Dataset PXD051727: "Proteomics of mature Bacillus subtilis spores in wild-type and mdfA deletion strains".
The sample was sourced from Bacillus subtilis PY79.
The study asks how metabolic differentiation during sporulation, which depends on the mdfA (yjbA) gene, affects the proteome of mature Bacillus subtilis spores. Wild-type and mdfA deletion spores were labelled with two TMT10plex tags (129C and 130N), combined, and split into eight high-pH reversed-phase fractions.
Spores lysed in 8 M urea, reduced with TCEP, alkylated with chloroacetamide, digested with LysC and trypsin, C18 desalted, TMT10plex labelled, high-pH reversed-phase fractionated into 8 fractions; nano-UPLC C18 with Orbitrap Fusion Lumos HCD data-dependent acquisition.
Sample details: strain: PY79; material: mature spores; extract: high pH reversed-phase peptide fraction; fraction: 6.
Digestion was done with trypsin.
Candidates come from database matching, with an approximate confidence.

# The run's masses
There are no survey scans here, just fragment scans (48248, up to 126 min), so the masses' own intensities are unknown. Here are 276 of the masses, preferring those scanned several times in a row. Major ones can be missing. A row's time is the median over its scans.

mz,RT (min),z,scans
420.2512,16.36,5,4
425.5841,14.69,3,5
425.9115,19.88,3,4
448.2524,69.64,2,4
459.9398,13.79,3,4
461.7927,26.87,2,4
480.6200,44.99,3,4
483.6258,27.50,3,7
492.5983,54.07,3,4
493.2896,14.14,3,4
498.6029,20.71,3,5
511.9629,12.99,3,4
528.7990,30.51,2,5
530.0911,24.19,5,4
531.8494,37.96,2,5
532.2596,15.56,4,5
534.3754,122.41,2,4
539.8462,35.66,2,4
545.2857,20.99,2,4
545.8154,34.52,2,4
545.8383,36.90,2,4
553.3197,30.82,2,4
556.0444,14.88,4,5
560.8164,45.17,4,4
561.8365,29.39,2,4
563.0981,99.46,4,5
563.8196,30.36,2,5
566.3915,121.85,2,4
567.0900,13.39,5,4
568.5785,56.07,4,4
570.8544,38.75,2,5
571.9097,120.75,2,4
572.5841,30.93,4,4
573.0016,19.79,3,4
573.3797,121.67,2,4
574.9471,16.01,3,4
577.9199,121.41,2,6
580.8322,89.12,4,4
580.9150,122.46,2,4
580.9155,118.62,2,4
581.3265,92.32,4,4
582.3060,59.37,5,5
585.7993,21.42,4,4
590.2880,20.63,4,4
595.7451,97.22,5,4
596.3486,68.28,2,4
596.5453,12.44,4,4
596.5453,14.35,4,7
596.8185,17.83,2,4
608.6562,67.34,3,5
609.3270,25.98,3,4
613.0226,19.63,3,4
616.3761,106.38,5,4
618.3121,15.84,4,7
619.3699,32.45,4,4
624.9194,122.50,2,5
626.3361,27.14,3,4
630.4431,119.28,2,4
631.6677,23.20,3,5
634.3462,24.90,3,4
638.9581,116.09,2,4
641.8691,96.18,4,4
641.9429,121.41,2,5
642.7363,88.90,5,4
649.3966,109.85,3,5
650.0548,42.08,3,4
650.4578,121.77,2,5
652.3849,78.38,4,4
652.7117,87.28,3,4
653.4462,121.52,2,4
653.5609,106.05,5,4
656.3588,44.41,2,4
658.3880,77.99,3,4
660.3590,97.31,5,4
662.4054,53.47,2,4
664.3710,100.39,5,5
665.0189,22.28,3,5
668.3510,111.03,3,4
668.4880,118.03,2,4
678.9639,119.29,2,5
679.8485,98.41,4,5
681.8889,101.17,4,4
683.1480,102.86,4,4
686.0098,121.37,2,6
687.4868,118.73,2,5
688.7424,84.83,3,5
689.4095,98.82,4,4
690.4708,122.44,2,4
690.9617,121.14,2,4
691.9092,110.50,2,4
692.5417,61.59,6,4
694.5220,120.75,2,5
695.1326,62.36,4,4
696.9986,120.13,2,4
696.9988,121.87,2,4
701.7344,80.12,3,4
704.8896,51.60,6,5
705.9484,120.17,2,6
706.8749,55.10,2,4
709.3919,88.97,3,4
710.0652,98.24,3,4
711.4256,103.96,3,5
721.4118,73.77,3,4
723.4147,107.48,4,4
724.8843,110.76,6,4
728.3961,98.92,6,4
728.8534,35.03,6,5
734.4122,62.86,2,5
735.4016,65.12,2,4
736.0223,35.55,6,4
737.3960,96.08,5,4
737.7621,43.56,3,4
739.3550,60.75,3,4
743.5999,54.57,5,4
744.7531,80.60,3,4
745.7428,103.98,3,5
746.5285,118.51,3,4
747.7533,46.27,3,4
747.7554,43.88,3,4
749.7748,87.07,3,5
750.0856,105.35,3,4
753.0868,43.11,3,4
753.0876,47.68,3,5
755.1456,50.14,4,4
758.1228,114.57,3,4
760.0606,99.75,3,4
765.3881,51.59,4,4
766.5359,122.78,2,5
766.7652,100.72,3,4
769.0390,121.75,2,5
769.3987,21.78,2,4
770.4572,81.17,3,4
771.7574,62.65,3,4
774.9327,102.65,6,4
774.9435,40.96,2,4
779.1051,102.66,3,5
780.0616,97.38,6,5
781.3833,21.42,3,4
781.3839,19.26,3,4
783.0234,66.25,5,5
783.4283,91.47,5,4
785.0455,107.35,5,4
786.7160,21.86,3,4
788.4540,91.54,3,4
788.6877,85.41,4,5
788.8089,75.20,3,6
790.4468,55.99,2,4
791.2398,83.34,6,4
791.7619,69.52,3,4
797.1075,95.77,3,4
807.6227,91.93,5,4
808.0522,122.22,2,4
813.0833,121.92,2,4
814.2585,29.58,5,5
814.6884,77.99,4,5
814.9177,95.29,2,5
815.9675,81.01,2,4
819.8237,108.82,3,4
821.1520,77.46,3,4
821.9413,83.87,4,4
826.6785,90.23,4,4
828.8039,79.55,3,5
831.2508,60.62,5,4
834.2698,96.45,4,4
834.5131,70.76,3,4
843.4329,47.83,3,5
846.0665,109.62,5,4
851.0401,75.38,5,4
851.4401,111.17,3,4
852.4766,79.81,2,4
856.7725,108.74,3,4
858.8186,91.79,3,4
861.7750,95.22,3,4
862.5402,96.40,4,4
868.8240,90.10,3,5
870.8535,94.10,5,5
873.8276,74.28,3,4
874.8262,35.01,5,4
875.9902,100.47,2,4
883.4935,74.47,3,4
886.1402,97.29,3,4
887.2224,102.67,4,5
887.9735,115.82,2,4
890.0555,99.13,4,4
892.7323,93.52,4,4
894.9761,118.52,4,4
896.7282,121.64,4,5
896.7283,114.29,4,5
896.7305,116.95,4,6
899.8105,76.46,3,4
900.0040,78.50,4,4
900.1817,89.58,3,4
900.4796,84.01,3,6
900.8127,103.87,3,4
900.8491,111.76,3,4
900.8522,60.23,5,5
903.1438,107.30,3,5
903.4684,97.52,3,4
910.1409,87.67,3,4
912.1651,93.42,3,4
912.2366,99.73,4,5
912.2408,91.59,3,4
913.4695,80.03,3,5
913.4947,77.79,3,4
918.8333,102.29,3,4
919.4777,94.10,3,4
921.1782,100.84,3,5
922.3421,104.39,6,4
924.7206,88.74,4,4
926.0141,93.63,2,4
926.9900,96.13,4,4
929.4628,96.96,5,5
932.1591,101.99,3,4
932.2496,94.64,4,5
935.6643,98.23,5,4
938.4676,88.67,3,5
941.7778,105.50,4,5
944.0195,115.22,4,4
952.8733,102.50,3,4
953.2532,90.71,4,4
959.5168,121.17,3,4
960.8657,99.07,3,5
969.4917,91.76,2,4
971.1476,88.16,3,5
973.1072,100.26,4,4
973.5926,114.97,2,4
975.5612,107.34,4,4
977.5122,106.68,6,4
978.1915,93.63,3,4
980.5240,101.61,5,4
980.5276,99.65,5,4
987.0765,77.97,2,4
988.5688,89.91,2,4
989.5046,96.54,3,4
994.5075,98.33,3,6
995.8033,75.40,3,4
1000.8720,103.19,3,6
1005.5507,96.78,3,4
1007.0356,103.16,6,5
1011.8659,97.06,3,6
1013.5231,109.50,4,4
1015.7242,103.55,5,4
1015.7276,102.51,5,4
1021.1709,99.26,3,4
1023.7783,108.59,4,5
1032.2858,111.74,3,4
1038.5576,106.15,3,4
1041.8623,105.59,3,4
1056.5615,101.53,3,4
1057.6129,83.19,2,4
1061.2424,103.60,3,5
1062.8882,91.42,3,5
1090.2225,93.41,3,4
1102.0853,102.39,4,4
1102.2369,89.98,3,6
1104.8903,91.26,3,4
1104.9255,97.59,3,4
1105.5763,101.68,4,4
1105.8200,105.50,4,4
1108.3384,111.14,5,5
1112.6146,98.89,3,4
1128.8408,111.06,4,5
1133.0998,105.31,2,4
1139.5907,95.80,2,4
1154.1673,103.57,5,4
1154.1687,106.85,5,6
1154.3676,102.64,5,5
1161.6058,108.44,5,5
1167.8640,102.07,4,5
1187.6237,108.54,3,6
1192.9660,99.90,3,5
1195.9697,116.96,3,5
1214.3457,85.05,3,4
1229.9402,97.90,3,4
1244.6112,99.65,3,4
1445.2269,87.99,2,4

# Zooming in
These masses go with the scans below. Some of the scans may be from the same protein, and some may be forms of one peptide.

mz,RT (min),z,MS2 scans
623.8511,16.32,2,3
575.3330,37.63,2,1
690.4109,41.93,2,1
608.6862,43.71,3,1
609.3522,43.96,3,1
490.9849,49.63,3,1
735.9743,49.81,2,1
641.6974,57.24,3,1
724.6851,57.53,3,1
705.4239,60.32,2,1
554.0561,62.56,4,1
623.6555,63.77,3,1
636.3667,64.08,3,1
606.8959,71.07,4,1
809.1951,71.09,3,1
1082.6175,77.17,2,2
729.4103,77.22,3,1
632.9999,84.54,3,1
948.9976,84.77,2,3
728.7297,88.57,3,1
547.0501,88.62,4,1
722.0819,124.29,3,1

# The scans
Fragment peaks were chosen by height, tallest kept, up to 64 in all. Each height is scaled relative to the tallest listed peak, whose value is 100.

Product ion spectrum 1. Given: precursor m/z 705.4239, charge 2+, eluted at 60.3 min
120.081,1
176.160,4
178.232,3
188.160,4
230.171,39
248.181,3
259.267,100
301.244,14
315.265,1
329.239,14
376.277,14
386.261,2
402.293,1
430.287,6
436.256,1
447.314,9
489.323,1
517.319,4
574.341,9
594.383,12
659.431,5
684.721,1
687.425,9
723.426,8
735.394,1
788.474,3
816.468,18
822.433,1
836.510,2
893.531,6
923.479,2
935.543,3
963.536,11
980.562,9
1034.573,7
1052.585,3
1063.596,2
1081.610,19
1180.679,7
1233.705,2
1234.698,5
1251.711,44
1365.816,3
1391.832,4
Best match: [TMT6plex]-VTSGLEFAK[TMT6plex]
Reliability: very high
From: Peptidyl-prolyl cis-trans isomerase B (ppiB, P35137)
Interpreted peaks: 376.277 (y1); 447.314 (y2); 594.383 (y3); 723.426 (y4); 836.510 (y5); 893.531 (y6); 980.562 (y7); 1081.610 (y8); 329.239 (b1); 430.287 (b2); 517.319 (b3); 574.341 (b4); 687.425 (b5); 816.468 (b6); 963.536 (b7); 1034.573 (b8); 1063.596 (y8-18); 301.244 (a1); 402.293 (a2); 489.323 (a3); 659.431 (a5); 788.474 (a6); 935.543 (a7); 120.081 (imm(F)); 230.171 (tag ion)

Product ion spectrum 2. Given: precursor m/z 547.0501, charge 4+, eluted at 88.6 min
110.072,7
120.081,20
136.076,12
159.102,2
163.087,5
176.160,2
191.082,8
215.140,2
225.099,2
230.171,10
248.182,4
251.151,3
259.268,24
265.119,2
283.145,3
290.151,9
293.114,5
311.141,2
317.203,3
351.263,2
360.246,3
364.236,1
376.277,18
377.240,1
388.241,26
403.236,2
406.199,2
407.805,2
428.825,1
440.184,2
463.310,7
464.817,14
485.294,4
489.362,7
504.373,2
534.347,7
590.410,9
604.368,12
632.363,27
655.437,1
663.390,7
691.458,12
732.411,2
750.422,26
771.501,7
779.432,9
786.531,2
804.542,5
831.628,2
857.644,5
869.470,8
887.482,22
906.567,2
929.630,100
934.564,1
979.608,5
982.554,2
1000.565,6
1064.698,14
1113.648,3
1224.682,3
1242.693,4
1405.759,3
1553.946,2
Best match: [TMT6plex]-SAPFFYEILHSEASK[TMT6plex] via the M+1 peak
Reliability: very high
From: Putative phosphatase YxeH (yxeH, P54947)
Interpreted peaks: 376.277 (y1); 463.310 (y2); 534.347 (y3); 663.390 (y4); 750.422 (y5); 887.482 (y6); 1000.565 (y7); 1113.648 (y8); 1242.693 (y9); 1405.759 (y10); 317.203 (b1); 388.241 (b2); 485.294 (b3); 632.363 (b4); 779.432 (b5); 732.411 (y5-18); 869.470 (y6-18); 982.554 (y7-18); 1224.682 (y9-18); 360.246 (a2); 604.368 (a4); 225.099 (internal HS); 251.151 (internal LH); 265.119 (internal YE-28); 283.145 (internal FY-28); 293.114 (internal YE); 311.141 (internal FY); 364.236 (internal ILH); 406.199 (internal YEI); 440.184 (internal FYE); 110.072 (imm(H)); 120.081 (imm(F)); 136.076 (imm(Y)); 230.171 (tag ion)

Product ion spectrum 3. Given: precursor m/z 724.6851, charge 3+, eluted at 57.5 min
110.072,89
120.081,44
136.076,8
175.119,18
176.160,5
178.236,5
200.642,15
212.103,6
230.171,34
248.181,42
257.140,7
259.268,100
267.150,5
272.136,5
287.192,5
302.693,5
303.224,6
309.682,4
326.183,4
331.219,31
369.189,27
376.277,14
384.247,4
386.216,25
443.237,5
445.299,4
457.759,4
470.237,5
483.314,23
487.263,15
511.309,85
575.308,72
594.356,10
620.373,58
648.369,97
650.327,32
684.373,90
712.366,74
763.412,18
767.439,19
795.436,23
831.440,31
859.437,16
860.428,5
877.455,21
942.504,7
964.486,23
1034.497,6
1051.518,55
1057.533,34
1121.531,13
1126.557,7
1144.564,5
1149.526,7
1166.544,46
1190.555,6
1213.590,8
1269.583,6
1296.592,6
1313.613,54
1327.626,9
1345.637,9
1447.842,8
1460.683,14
Best match: [TMT6plex]-TPM[Oxidation]HFFDSSNLYTPNR
Reliability: very high
From: Putative phosphatase YxeH (yxeH, P54947)
Interpreted peaks: 175.119 (y1); 386.216 (y3); 487.263 (y4); 650.327 (y5); 763.412 (y6); 877.455 (y7); 964.486 (y8); 1051.518 (y9); 1166.544 (y10); 1313.613 (y11); 1460.683 (y12); 331.219 (b1); 575.308 (b3); 712.366 (b4); 859.437 (b5); 1121.531 (b7); 272.136 (y2-17); 369.189 (y3-17); 470.237 (y4-17); 860.428 (y7-17); 1034.497 (y9-17); 1149.526 (y10-17); 1296.592 (y11-17); 511.309 (b3-64); 648.369 (b4-64); 795.436 (b5-64); 942.504 (b6-64); 1057.533 (b7-64); 1144.564 (b8-64); 1190.555 (b8-18); 1345.637 (b10-64); 303.224 (a1); 684.373 (a4); 831.440 (a5); 212.103 (internal PN); 110.072 (imm(H)); 120.081 (imm(F)); 136.076 (imm(Y)); 230.171 (tag ion)

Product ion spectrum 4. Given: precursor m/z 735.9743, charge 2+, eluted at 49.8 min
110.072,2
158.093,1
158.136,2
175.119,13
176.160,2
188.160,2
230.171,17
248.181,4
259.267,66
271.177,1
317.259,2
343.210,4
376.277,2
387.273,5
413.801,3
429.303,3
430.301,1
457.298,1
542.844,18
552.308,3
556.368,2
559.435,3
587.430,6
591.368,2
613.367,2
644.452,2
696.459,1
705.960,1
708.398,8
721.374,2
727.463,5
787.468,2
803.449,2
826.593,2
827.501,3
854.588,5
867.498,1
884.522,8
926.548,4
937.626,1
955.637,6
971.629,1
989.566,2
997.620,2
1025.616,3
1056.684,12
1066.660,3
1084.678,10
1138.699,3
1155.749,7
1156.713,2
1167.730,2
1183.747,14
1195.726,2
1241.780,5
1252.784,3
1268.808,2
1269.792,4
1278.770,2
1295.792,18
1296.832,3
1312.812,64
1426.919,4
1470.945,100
Best match: [TMT6plex]-K[TMT6plex]GPITEVLR
Reliability: very high
From: Phenylalanine--tRNA ligase alpha subunit (pheS, P17921)
Interpreted peaks: 175.119 (y1); 387.273 (y3); 827.501 (y7); 884.522 (y8); 587.430 (b1); 644.452 (b2); 854.588 (b4); 955.637 (b5); 1084.678 (b6); 542.844 (b6^2+); 1183.747 (b7); 1296.832 (b8); 158.093 (y1-17); 271.177 (y2-17); 867.498 (y8-17); 937.626 (b5-18); 1066.660 (b6-18); 559.435 (a1); 826.593 (a4); 1056.684 (a6); 1155.749 (a7); 727.463 (precursor-17^2+); 1470.945 (precursor); 230.171 (tag ion)

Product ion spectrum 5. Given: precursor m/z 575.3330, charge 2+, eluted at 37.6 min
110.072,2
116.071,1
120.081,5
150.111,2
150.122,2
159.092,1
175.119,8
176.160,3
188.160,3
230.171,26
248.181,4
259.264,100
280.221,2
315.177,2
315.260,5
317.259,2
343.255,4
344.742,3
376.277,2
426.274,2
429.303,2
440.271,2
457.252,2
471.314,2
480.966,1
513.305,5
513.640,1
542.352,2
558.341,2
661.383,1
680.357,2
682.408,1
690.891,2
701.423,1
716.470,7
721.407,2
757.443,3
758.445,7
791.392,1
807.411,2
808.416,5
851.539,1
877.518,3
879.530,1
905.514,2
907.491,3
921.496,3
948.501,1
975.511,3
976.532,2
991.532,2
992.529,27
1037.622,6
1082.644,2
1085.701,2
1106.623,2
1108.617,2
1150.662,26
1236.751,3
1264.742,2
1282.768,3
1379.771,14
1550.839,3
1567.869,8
Best match: [TMT6plex]-IQATGGFAR
Reliability: high
From: Gluconokinase (gntK, P12011)
Interpreted peaks: 175.119 (y1); 807.411 (y8); 343.255 (b1); 471.314 (b2); 542.352 (b3); 757.443 (b6); 682.408 (b5-18); 315.260 (a1); 120.081 (imm(F)); 230.171 (tag ion)

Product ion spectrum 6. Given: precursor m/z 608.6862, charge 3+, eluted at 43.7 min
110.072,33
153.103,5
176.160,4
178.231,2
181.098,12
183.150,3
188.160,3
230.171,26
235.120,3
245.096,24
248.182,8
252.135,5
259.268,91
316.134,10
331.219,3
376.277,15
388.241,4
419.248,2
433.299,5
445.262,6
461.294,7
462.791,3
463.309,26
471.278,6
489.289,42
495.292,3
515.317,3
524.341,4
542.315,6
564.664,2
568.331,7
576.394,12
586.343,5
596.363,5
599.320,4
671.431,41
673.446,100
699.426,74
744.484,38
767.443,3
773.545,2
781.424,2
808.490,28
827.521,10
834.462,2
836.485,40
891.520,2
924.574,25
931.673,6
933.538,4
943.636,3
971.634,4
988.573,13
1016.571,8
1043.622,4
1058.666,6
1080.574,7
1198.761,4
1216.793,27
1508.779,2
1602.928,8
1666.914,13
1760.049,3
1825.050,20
Best match: [TMT6plex]-TGTPIHPM[Oxidation]APLSK[TMT6plex]
Reliability: very high
From: Gluconokinase (gntK, P12011)
Interpreted peaks: 376.277 (y1); 463.309 (y2); 576.394 (y3); 673.446 (y4); 744.484 (y5); 891.520 (y6); 988.573 (y7); 331.219 (b1); 388.241 (b2); 489.289 (b3); 586.343 (b4); 699.426 (b5); 836.485 (b6); 933.538 (b7); 1080.574 (b8); 827.521 (y6-64); 924.574 (y7-64); 471.278 (b3-18); 568.331 (b4-18); 1016.571 (b8-64); 461.294 (a3); 671.431 (a5); 808.490 (a6); 235.120 (internal HP); 245.096 (internal PM[Oxidation]); 316.134 (internal PM[Oxidation]A); 110.072 (imm(H)); 230.171 (tag ion)

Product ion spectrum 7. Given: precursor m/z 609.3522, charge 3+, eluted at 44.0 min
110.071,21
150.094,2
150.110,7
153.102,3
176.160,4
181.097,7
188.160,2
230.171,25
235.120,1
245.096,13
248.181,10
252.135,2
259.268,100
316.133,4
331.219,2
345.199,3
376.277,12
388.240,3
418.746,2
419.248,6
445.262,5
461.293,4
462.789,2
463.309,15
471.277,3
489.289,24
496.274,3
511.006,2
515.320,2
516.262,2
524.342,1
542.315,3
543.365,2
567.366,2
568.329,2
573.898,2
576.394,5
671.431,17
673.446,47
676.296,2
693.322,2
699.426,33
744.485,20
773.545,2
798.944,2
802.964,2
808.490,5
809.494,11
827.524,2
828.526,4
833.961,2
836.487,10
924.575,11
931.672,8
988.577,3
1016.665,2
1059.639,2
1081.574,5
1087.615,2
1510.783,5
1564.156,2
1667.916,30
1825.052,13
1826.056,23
Best match: [TMT6plex]-TGTPIHPM[Oxidation]APLSK[TMT6plex] via the M+2 peak
Reliability: very high
From: Gluconokinase (gntK, P12011)
Interpreted peaks: 376.277 (y1); 463.309 (y2); 576.394 (y3); 673.446 (y4); 744.485 (y5); 988.577 (y7); 331.219 (b1); 388.240 (b2); 489.289 (b3); 699.426 (b5); 836.487 (b6); 418.746 (b6^2+); 827.524 (y6-64); 924.575 (y7-64); 471.277 (b3-18); 568.329 (b4-18); 1087.615 (b9-64); 461.293 (a3); 671.431 (a5); 808.490 (a6); 316.133 (internal PM[Oxidation]A); 110.071 (imm(H)); 230.171 (tag ion); 419.248 (b6^2+ iso1); 809.494 (a6 iso1); 828.526 (y6-64 iso1)

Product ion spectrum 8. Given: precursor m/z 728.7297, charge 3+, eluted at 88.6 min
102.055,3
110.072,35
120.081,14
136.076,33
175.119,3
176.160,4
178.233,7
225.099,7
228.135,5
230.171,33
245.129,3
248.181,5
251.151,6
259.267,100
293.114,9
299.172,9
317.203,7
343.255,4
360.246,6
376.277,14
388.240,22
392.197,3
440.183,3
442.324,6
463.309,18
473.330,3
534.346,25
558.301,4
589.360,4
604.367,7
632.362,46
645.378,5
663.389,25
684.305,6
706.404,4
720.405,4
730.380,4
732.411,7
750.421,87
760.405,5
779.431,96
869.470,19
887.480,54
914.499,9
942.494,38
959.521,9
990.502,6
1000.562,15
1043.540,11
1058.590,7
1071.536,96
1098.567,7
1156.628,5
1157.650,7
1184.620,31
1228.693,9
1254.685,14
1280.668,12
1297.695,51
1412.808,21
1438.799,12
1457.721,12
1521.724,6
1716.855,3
Best match: [TMT6plex]-SAPFFYEILHSEASK[TMT6plex]
Reliability: very high
From: Putative phosphatase YxeH (yxeH, P54947)
Interpreted peaks: 376.277 (y1); 463.309 (y2); 534.346 (y3); 663.389 (y4); 750.421 (y5); 887.480 (y6); 1000.562 (y7); 317.203 (b1); 388.240 (b2); 632.362 (b4); 779.431 (b5); 942.494 (b6); 1071.536 (b7); 1184.620 (b8); 1297.695 (b9); 645.378 (y4-18); 732.411 (y5-18); 869.470 (y6-18); 360.246 (a2); 604.367 (a4); 914.499 (a6); 1043.540 (a7); 1156.628 (a8); 225.099 (internal HS); 245.129 (internal PF); 251.151 (internal LH); 293.114 (internal YE); 392.197 (internal PFF); 440.183 (internal FYE); 684.305 (internal PFFYE); 102.055 (imm(E)); 110.072 (imm(H)); 120.081 (imm(F)); 136.076 (imm(Y)); 230.171 (tag ion)

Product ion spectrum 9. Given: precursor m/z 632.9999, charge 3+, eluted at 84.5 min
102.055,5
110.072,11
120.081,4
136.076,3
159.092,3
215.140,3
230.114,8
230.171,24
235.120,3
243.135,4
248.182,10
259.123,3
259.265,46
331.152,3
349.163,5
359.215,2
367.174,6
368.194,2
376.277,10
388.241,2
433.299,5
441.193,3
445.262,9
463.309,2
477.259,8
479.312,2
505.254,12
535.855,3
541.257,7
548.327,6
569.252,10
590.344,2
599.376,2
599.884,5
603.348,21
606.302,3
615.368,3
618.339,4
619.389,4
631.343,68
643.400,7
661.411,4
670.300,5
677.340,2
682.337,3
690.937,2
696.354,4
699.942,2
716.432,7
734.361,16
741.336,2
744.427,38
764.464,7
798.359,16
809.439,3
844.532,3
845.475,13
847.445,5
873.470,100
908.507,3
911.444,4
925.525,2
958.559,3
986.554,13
Best match: [TMT6plex]-GTGWIEILGAGM[Oxidation]VHPN
Reliability: very high
From: Phenylalanine--tRNA ligase alpha subunit (pheS, P17921)
Interpreted peaks: 230.114 (y2); 367.174 (y3); 670.300 (y6); 741.336 (y7); 798.359 (y8); 911.444 (y9); 388.241 (b2); 445.262 (b3); 631.343 (b4); 744.427 (b5); 873.470 (b6); 986.554 (b7); 349.163 (y3-18); 606.302 (y6-64); 677.340 (y7-64); 734.361 (y8-64); 847.445 (y9-64); 603.348 (a4); 716.432 (a5); 845.475 (a6); 958.559 (a7); 215.140 (internal IE-28); 235.120 (internal HP); 243.135 (internal IE); 441.193 (internal GM[Oxidation]VH); 102.055 (imm(E)); 110.072 (imm(H)); 159.092 (imm(W)); 230.171 (tag ion)

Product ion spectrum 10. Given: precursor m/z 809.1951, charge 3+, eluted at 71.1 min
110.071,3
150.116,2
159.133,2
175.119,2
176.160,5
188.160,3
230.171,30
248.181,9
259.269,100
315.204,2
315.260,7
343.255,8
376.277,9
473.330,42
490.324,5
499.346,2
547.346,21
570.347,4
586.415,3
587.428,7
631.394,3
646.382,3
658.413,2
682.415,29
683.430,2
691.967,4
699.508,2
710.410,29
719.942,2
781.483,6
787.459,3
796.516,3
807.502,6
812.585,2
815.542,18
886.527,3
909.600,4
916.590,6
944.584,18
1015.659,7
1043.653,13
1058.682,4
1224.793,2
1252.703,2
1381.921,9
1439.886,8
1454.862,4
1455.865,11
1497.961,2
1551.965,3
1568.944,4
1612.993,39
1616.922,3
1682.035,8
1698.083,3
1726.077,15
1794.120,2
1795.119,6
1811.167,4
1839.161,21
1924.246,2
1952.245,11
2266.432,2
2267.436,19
Best match: [TMT6plex]-K[TMT6plex]IDEVPK[TMT6plex]DILIPK[TMT6plex] via the M+1 peak
Reliability: very high
From: Putative phosphatase YxeH (yxeH, P54947)
Interpreted peaks: 376.277 (y1); 473.330 (y2); 586.415 (y3); 812.585 (y5); 1381.921 (y8); 587.428 (b1); 815.542 (b3); 944.584 (b4); 1043.653 (b5); 1497.961 (b7); 1612.993 (b8); 1726.077 (b9); 1839.161 (b10); 1952.245 (b11); 909.600 (y6-18); 796.516 (y10-18^2+); 916.590 (a4); 1015.659 (a5); 1698.083 (a9); 1811.167 (a10); 1924.246 (a11); 570.347 (internal PK[TMT6plex]D); 683.430 (internal EVPK[TMT6plex]); 230.171 (tag ion)

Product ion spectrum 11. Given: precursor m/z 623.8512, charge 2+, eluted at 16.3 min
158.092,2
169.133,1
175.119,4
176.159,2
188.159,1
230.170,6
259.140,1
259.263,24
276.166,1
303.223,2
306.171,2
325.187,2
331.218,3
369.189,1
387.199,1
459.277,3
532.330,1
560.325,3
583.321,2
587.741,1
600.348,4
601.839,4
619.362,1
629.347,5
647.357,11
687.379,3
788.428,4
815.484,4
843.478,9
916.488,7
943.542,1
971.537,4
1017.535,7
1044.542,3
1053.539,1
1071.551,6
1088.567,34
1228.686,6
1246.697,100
Best match: [TMT6plex]-TQTSPVQTR
Reliability: very high
From: Phenylalanine--tRNA ligase alpha subunit (pheS, P17921)
Interpreted peaks: 175.119 (y1); 276.166 (y2); 600.348 (y5); 687.379 (y6); 788.428 (y7); 916.488 (y8); 331.218 (b1); 459.277 (b2); 560.325 (b3); 647.357 (b4); 843.478 (b6); 971.537 (b7); 158.092 (y1-17); 259.140 (y2-17); 387.199 (y3-17); 583.321 (y5-17); 629.347 (b4-18); 303.223 (a1); 532.330 (a3); 619.362 (a4); 815.484 (a6); 943.542 (a7); 1246.697 (precursor); 325.187 (internal PVQ); 230.170 (tag ion)

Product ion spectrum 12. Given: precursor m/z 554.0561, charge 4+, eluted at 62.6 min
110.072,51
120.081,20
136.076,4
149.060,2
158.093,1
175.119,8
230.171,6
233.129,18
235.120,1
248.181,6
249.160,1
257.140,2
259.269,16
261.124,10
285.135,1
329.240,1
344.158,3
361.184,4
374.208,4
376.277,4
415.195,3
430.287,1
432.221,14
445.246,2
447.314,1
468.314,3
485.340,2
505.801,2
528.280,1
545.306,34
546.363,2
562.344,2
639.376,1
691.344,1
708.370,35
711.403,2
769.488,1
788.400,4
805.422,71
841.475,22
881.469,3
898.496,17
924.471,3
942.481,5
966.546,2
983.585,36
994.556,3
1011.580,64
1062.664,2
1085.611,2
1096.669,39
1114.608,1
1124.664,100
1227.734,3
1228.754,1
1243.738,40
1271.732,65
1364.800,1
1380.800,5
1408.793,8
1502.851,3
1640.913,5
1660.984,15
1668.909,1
Best match: [TMT6plex]-VRPGSDGLLFHPYLAGER
Reliability: very high
From: Gluconokinase (gntK, P12011)
Interpreted peaks: 175.119 (y1); 361.184 (y3); 432.221 (y4); 545.306 (y5); 708.370 (y6); 805.422 (y7); 942.481 (y8); 329.240 (b1); 485.340 (b2); 841.475 (b6); 898.496 (b7); 1011.580 (b8); 1124.664 (b9); 1271.732 (b10); 1408.793 (b11); 1668.909 (b13); 158.093 (y1-17); 344.158 (y3-17); 415.195 (y4-17); 528.280 (y5-17); 691.344 (y6-17); 788.400 (y7-17); 924.471 (y8-18); 468.314 (b2-17); 881.469 (b7-17); 994.556 (b8-17); 983.585 (a8); 1096.669 (a9); 1243.738 (a10); 1380.800 (a11); 1640.913 (a13); 233.129 (internal PY-28); 235.120 (internal HP); 257.140 (internal FH-28); 261.124 (internal PY); 285.135 (internal FH); 374.208 (internal PYL); 445.246 (internal PYLA); 110.072 (imm(H)); 120.081 (imm(F)); 136.076 (imm(Y)); 230.171 (tag ion)

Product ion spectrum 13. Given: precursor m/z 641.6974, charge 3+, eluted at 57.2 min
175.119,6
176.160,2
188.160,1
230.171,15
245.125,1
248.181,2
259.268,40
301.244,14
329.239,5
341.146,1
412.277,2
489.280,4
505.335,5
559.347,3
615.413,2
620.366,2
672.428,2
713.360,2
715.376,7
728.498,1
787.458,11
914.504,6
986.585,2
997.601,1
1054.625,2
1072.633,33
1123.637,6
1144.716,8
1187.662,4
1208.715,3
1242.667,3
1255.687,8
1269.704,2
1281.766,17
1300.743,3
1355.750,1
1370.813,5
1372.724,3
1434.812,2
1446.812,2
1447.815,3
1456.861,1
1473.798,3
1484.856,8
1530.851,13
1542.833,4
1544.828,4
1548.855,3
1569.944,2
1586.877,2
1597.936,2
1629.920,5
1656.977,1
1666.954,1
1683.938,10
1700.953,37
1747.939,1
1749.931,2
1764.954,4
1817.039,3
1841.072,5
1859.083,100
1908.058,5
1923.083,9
Best match: [TMT6plex]-VM[Oxidation]FIDK[TMT6plex]PENLSR
Reliability: very high
From: Putative phosphatase YxeH (yxeH, P54947)
Interpreted peaks: 175.119 (y1); 489.280 (y4); 715.376 (y6); 1072.633 (y7); 1187.662 (y8); 1300.743 (y9); 1447.815 (y10); 329.239 (b1); 1208.715 (b6); 1434.812 (b8); 1548.855 (b9); 245.125 (y2-17); 1054.625 (y7-18); 412.277 (b2-64); 559.347 (b3-64); 672.428 (b4-64); 787.458 (b5-64); 1144.716 (b6-64); 1370.813 (b8-64); 1484.856 (b9-64); 1530.851 (b9-18); 1597.936 (b10-64); 301.244 (a1); 620.366 (precursor-64^3+); 1923.083 (precursor); 341.146 (internal PEN); 230.171 (tag ion)

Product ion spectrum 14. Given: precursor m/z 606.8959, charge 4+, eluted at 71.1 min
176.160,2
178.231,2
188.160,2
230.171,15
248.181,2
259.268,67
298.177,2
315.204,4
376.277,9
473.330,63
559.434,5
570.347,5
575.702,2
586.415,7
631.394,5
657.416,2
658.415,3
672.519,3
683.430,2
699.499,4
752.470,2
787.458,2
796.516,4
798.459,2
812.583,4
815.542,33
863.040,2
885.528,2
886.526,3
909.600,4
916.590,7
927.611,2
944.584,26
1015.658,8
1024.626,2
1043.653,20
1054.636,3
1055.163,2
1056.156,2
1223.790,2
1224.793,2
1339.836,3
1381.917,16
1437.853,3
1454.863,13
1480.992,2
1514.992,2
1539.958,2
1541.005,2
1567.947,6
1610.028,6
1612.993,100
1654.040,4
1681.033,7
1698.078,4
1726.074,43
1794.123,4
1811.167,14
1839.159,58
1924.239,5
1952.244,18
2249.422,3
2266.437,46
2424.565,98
Best match: [TMT6plex]-K[TMT6plex]IDEVPK[TMT6plex]DILIPK[TMT6plex]
Reliability: very high
From: Putative phosphatase YxeH (yxeH, P54947)
Interpreted peaks: 376.277 (y1); 473.330 (y2); 586.415 (y3); 699.499 (y4); 812.583 (y5); 927.611 (y6); 1381.917 (y8); 1480.992 (y9); 1610.028 (y10); 863.040 (y11^2+); 815.542 (b3); 944.584 (b4); 1043.653 (b5); 1612.993 (b8); 1726.074 (b9); 1839.159 (b10); 1952.244 (b11); 909.600 (y6-18); 796.516 (y10-18^2+); 559.434 (a1); 672.519 (a2); 916.590 (a4); 1015.658 (a5); 1698.078 (a9); 1811.167 (a10); 1924.239 (a11); 2424.565 (precursor); 570.347 (internal PK[TMT6plex]D); 683.430 (internal EVPK[TMT6plex]); 230.171 (tag ion)

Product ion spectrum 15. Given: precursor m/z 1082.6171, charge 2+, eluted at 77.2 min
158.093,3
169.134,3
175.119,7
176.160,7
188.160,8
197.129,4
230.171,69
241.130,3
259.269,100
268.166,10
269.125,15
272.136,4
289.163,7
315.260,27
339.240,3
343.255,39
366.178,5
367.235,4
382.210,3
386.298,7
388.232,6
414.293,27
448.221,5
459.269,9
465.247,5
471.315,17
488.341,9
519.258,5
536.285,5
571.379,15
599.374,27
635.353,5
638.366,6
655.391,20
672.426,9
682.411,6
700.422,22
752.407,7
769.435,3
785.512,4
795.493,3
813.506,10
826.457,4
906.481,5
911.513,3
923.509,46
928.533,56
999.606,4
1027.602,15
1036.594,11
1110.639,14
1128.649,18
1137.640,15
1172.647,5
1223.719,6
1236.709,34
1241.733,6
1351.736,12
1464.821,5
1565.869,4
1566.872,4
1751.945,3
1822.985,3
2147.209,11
Best match: [TMT6plex]-LAGQTIDVTLPGNPVAVGGR
Reliability: very high
From: Phenylalanine--tRNA ligase alpha subunit (pheS, P17921)
Interpreted peaks: 175.119 (y1); 289.163 (y3); 388.232 (y4); 459.269 (y5); 655.391 (y7); 769.435 (y8); 826.457 (y9); 923.509 (y10); 1036.594 (y11); 1137.640 (y12); 1236.709 (y13); 1351.736 (y14); 1464.821 (y15); 1565.869 (y16); 343.255 (b1); 414.293 (b2); 471.315 (b3); 599.374 (b4); 700.422 (b5); 813.506 (b6); 928.533 (b7); 1027.602 (b8); 1128.649 (b9); 1241.733 (b10); 158.093 (y1-17); 272.136 (y3-17); 638.366 (y7-17); 752.407 (y8-17); 906.481 (y10-17); 682.411 (b5-18); 795.493 (b6-18); 911.513 (b7-17); 1110.639 (b9-18); 1223.719 (b10-18); 315.260 (a1); 386.298 (a2); 571.379 (a4); 672.426 (a5); 785.512 (a6); 999.606 (a8); 169.134 (internal PV-28); 197.129 (internal PV); 268.166 (internal LPG); 269.125 (internal PGN); 366.178 (internal PGNP); 367.235 (internal PVAV); 382.210 (internal LPGN); 465.247 (internal PGNPV); 536.285 (internal PGNPVA); 230.171 (tag ion); 1566.872 (y16 iso1)

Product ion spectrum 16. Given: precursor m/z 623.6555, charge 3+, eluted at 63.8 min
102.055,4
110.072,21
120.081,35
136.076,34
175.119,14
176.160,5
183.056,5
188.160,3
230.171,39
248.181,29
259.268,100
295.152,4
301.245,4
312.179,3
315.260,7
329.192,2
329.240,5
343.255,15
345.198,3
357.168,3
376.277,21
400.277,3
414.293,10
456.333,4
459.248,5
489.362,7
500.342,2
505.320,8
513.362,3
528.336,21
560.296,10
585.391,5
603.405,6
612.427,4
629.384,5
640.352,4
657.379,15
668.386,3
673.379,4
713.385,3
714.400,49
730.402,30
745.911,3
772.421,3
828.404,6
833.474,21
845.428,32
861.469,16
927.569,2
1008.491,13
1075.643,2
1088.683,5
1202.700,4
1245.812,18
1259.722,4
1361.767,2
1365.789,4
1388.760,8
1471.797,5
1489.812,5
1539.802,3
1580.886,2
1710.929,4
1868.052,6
Best match: [TMT6plex]-LANEGFYDGLTFHR
Reliability: very high
From: Peptidyl-prolyl cis-trans isomerase B (ppiB, P35137)
Interpreted peaks: 175.119 (y1); 312.179 (y2); 459.248 (y3); 560.296 (y4); 673.379 (y5); 730.402 (y6); 845.428 (y7); 1008.491 (y8); 343.255 (b1); 414.293 (b2); 528.336 (b3); 657.379 (b4); 714.400 (b5); 861.469 (b6); 295.152 (y2-17); 828.404 (y7-17); 640.352 (b4-17); 315.260 (a1); 500.342 (a3); 629.384 (a4); 833.474 (a6); 102.055 (imm(E)); 110.072 (imm(H)); 120.081 (imm(F)); 136.076 (imm(Y)); 230.171 (tag ion)
Apparently also in the isolation window: [TMT6plex]-DK[TMT6plex]PQFQGETFIHNLK[TMT6plex], 4+, precursor 623.11. Ions: 376.277 (y1); 489.362 (y2); 603.405 (y3); 927.569 (b4); 1202.700 (b6); 1259.722 (b7); 1388.760 (b8); 1489.812 (b9)

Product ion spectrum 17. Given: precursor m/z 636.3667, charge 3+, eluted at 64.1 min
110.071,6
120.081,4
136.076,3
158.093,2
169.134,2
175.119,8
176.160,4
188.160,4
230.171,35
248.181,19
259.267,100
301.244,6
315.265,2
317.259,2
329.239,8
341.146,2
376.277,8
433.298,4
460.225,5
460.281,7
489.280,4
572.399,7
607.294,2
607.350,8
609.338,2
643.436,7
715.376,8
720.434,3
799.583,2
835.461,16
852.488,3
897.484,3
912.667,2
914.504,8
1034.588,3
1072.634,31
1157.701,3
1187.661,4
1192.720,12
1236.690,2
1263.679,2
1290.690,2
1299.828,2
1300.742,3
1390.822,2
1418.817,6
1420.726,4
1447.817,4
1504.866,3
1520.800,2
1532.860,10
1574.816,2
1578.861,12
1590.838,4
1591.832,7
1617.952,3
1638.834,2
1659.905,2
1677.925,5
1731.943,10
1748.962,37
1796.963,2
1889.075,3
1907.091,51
Relative to scan 13, this peptide measures about 15.99 Da lighter. Shared peaks include that scan's b1, y1, y4, y6, y7, y8, y9 and y10. Moved by the same mass: that scan's b6 to 1192.720, b8 to 1418.817, b9 to 1532.860.
Best match: [TMT6plex]-VMFIDK[TMT6plex]PENLSR
Reliability: very high
From: Putative phosphatase YxeH (yxeH, P54947)
Interpreted peaks: 175.119 (y1); 489.280 (y4); 715.376 (y6); 1072.634 (y7); 1187.661 (y8); 1300.742 (y9); 1447.817 (y10); 1578.861 (y11); 329.239 (b1); 460.281 (b2); 607.350 (b3); 720.434 (b4); 835.461 (b5); 1192.720 (b6); 1418.817 (b8); 1532.860 (b9); 158.093 (y1-17); 301.244 (a1); 1390.822 (a8); 1504.866 (a9); 1907.091 (precursor); 341.146 (internal PEN); 120.081 (imm(F)); 230.171 (tag ion)

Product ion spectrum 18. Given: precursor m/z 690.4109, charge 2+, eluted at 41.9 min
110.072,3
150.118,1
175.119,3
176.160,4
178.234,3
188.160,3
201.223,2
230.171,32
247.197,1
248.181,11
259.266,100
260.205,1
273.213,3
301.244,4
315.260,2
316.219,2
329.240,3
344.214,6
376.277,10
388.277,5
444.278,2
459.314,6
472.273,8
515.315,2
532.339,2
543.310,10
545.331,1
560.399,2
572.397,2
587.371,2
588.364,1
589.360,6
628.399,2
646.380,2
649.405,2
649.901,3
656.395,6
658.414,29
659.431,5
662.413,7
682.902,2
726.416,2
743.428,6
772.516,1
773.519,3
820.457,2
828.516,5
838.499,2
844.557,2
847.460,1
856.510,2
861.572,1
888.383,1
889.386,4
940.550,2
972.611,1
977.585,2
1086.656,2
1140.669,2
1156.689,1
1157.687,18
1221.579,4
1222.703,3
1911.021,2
Best match: [TMT6plex]-NQAISIM[Oxidation]K[TMT6plex] via the M+1 peak
Reliability: high
From: Uncharacterized protein YjcP (yjcP, O31638)
Interpreted peaks: 376.277 (y1); 344.214 (b1); 472.273 (b2); 543.310 (b3); 656.395 (b4); 743.428 (b5); 856.510 (b6); 459.314 (y2-64); 572.397 (y3-64); 659.431 (y4-64); 772.516 (y5-64); 838.499 (b6-18); 316.219 (a1); 444.278 (a2); 515.315 (a3); 628.399 (a4); 828.516 (a6); 230.171 (tag ion); 773.519 (y5-64 iso1)

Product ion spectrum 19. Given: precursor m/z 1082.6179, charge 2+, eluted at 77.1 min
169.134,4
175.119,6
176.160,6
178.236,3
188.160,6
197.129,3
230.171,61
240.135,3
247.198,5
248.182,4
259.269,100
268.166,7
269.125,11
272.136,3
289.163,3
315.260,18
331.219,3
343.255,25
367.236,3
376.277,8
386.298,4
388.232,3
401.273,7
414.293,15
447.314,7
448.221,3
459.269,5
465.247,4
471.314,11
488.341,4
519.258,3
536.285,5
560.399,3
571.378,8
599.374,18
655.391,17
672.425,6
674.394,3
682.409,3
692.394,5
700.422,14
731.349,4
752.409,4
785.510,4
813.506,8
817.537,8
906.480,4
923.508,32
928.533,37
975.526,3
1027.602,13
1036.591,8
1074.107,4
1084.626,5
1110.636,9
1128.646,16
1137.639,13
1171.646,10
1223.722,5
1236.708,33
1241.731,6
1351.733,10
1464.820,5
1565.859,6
Same precursor as scan 15 and at about the same time. Recurring here: that scan's y7, y10, y11, y12, y13, y14, y15 and y16.
Best match: [TMT6plex]-LAGQTIDVTLPGNPVAVGGR
Reliability: very high
From: Phenylalanine--tRNA ligase alpha subunit (pheS, P17921)
Interpreted peaks: 175.119 (y1); 289.163 (y3); 388.232 (y4); 459.269 (y5); 655.391 (y7); 923.508 (y10); 1036.591 (y11); 1137.639 (y12); 1236.708 (y13); 1351.733 (y14); 1464.820 (y15); 1565.859 (y16); 343.255 (b1); 414.293 (b2); 471.314 (b3); 599.374 (b4); 700.422 (b5); 813.506 (b6); 928.533 (b7); 1027.602 (b8); 1128.646 (b9); 1241.731 (b10); 272.136 (y3-17); 752.409 (y8-17); 906.480 (y10-17); 682.409 (b5-18); 1110.636 (b9-18); 1223.722 (b10-18); 315.260 (a1); 386.298 (a2); 571.378 (a4); 672.425 (a5); 785.510 (a6); 1074.107 (precursor-17^2+); 169.134 (internal PV-28); 197.129 (internal PV); 268.166 (internal LPG); 269.125 (internal PGN); 367.236 (internal PVAV); 465.247 (internal PGNPV); 536.285 (internal PGNPVA); 230.171 (tag ion)

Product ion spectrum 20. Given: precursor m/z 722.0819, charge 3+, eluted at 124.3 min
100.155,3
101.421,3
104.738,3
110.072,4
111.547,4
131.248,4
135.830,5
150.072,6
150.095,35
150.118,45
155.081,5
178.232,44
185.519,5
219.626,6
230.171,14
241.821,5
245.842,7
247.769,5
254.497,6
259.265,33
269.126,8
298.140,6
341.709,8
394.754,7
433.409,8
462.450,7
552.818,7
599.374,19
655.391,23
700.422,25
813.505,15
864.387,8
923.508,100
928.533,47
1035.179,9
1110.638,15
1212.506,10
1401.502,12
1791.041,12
Same neutral mass as scan 19, at another charge, but 47 min later. Recurring here: scan 19's b4, b5, b6, b7, y7 and y10.
Best match: [TMT6plex]-LAGQTIDVTLPGNPVAVGGR
Reliability: high
From: Phenylalanine--tRNA ligase alpha subunit (pheS, P17921)
Interpreted peaks: 655.391 (y7); 923.508 (y10); 599.374 (b4); 700.422 (b5); 813.505 (b6); 928.533 (b7); 1110.638 (b9-18); 155.081 (internal PG); 269.126 (internal PGN); 230.171 (tag ion)

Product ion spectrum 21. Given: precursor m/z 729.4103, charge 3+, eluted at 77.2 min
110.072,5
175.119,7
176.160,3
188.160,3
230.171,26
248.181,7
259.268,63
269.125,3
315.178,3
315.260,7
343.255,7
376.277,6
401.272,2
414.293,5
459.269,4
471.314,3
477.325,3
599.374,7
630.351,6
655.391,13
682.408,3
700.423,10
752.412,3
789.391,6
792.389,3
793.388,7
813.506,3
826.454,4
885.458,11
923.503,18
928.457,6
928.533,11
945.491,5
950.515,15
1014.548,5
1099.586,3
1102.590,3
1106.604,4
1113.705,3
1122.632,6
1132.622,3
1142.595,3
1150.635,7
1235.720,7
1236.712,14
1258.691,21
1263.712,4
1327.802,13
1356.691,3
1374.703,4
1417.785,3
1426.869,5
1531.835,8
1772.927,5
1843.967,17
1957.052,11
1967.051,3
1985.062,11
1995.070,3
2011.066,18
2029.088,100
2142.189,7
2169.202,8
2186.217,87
Relative to scan 20, the neutral mass is about 21.99 Da heavier. Recurring here: that scan's b4, b5, b6, y7 and y10. Shifted by that mass: that scan's b7 to 950.515.
Best match: [TMT6plex]-LAGQTIDVTLPGNPVAVGGR with a sodium ion in place of a proton (+21.982 Da); the site is not settled
Reliability: high
From: Phenylalanine--tRNA ligase alpha subunit (pheS, P17921)
Interpreted peaks: 175.119 (y1); 459.269 (y5); 655.391 (y7); 826.454 (y9); 923.503 (y10); 1236.712 (y13); 1772.927 (y18); 1843.967 (y19); 343.255 (b1); 414.293 (b2); 471.314 (b3); 599.374 (b4); 700.423 (b5); 813.506 (b6); 950.515 (b7); 1150.635 (b9); 1263.712 (b10); 1417.785 (b12); 1531.835 (b13); 752.412 (y8-17); 1356.691 (y14-17); 682.408 (b5-18); 1132.622 (b9-18); 1995.070 (b19-17); 315.260 (a1); 1122.632 (a9); 1235.720 (a10); 2186.217 (precursor); 269.125 (internal PGN); 230.171 (tag ion)

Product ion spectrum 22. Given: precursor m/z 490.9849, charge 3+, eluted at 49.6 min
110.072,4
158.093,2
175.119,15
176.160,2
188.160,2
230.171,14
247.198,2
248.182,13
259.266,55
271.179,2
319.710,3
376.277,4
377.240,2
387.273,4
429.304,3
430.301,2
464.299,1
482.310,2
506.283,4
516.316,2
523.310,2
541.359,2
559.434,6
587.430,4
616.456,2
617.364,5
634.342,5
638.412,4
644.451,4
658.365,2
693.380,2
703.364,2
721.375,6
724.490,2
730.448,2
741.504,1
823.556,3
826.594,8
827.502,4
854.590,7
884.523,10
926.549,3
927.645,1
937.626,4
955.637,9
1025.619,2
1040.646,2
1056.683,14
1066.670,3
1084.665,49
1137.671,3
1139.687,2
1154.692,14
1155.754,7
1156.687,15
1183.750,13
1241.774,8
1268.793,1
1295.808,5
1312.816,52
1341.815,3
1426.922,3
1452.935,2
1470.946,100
Same neutral mass as scan 4, at another charge and at about the same time. Recurring here: scan 4's b2, b4, b5, b7, y1, y3, y7 and y8.
Best match: [TMT6plex]-K[TMT6plex]GPITEVLR
Reliability: very high
From: Phenylalanine--tRNA ligase alpha subunit (pheS, P17921)
Interpreted peaks: 175.119 (y1); 387.273 (y3); 516.316 (y4); 617.364 (y5); 730.448 (y6); 827.502 (y7); 884.523 (y8); 587.430 (b1); 644.451 (b2); 741.504 (b3); 854.590 (b4); 955.637 (b5); 1183.750 (b7); 158.093 (y1-17); 271.179 (y2-17); 937.626 (b5-18); 1066.670 (b6-18); 559.434 (a1); 616.456 (a2); 826.594 (a4); 927.645 (a5); 1155.754 (a7); 1470.946 (precursor); 230.171 (tag ion)
Apparently also in the isolation window: [TMT6plex]-FEQSIPPLRR, 3+, precursor 491.29. Ions: 506.283 (b2); 541.359 (y4); 634.342 (b3); 638.412 (y5); 721.375 (b4)

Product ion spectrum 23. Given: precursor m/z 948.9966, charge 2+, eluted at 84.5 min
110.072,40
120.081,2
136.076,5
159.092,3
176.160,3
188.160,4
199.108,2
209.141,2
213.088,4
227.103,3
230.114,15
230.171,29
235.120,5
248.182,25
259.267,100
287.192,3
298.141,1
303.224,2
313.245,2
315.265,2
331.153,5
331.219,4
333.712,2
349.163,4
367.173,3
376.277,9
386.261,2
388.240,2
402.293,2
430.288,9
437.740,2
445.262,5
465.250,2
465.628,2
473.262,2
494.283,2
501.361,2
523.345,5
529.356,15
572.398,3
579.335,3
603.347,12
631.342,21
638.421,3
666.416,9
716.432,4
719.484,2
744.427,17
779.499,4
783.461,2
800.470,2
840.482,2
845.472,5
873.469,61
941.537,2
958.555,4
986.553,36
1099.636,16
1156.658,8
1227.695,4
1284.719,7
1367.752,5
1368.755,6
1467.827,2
Same neutral mass as scan 9, at another charge and at about the same time. Shared peaks include scan 9's b2, b3, b4, b5, b6, b7, y2 and y3.
Best match: [TMT6plex]-GTGWIEILGAGM[Oxidation]VHPN
Reliability: very high
From: Phenylalanine--tRNA ligase alpha subunit (pheS, P17921)
Interpreted peaks: 230.114 (y2); 367.173 (y3); 287.192 (b1); 388.240 (b2); 445.262 (b3); 631.342 (b4); 744.427 (b5); 873.469 (b6); 986.553 (b7); 1099.636 (b8); 1156.658 (b9); 1227.695 (b10); 1284.719 (b11); 213.088 (y2-17); 349.163 (y3-18); 1367.752 (b12-64); 603.347 (a4); 716.432 (a5); 845.472 (a6); 958.555 (a7); 235.120 (internal HP); 110.072 (imm(H)); 159.092 (imm(W)); 230.171 (tag ion); 1368.755 (b12-64 iso1)

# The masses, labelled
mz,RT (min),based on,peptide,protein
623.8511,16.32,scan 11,[TMT6plex]-TQTSPVQTR,pheS
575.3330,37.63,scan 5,[TMT6plex]-IQATGGFAR,gntK
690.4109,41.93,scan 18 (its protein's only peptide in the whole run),[TMT6plex]-NQAISIM[Oxidation]K[TMT6plex] via the M+1 peak,yjcP (rests on one peptide)
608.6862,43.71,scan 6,[TMT6plex]-TGTPIHPM[Oxidation]APLSK[TMT6plex],gntK
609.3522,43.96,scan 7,[TMT6plex]-TGTPIHPM[Oxidation]APLSK[TMT6plex] via the M+2 peak,gntK
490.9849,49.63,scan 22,[TMT6plex]-K[TMT6plex]GPITEVLR,pheS
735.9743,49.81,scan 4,[TMT6plex]-K[TMT6plex]GPITEVLR,pheS
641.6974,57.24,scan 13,[TMT6plex]-VM[Oxidation]FIDK[TMT6plex]PENLSR,yxeH
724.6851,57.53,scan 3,[TMT6plex]-TPM[Oxidation]HFFDSSNLYTPNR,yxeH
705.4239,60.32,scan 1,[TMT6plex]-VTSGLEFAK[TMT6plex],ppiB
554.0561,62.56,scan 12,[TMT6plex]-VRPGSDGLLFHPYLAGER,gntK
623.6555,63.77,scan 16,[TMT6plex]-LANEGFYDGLTFHR,ppiB
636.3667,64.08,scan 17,[TMT6plex]-VMFIDK[TMT6plex]PENLSR,yxeH
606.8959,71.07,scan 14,[TMT6plex]-K[TMT6plex]IDEVPK[TMT6plex]DILIPK[TMT6plex],yxeH
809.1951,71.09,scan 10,[TMT6plex]-K[TMT6plex]IDEVPK[TMT6plex]DILIPK[TMT6plex] via the M+1 peak,yxeH
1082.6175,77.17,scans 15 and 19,[TMT6plex]-LAGQTIDVTLPGNPVAVGGR,pheS
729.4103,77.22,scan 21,"[TMT6plex]-LAGQTIDVTLPGNPVAVGGR and a sodium ion in place of a proton (+21.982 Da), position not fixed by the fragments",pheS
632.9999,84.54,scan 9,[TMT6plex]-GTGWIEILGAGM[Oxidation]VHPN,pheS
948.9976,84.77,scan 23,[TMT6plex]-GTGWIEILGAGM[Oxidation]VHPN,pheS
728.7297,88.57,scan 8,[TMT6plex]-SAPFFYEILHSEASK[TMT6plex],yxeH
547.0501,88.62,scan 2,[TMT6plex]-SAPFFYEILHSEASK[TMT6plex] via the M+1 peak,yxeH
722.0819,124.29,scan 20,[TMT6plex]-LAGQTIDVTLPGNPVAVGGR,pheS

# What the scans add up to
- Scans 1 and 16: 2 peptides of Peptidyl-prolyl cis-trans isomerase B (ppiB, P35137). These scans cover residues 33-46 and 120-128 of its 143 residues.
- Scans 2, 3, 8, 10, 13, 14 and 17: 4 peptides of Putative phosphatase YxeH (yxeH, P54947). These scans cover residues 104-119, 140-164 and 182-196 of its 270 residues.
- Scans 4, 9, 11, 15, 19, 20, 21, 22 and 23: 4 peptides of Phenylalanine--tRNA ligase alpha subunit (pheS, P17921). These scans cover residues 36-44, 88-107, 169-177 and 278-293 of its 344 residues.
- Scans 5, 6, 7 and 12: 3 peptides of Gluconokinase (gntK, P12011). These scans cover residues 124-136, 336-353 and 407-415 of its 513 residues.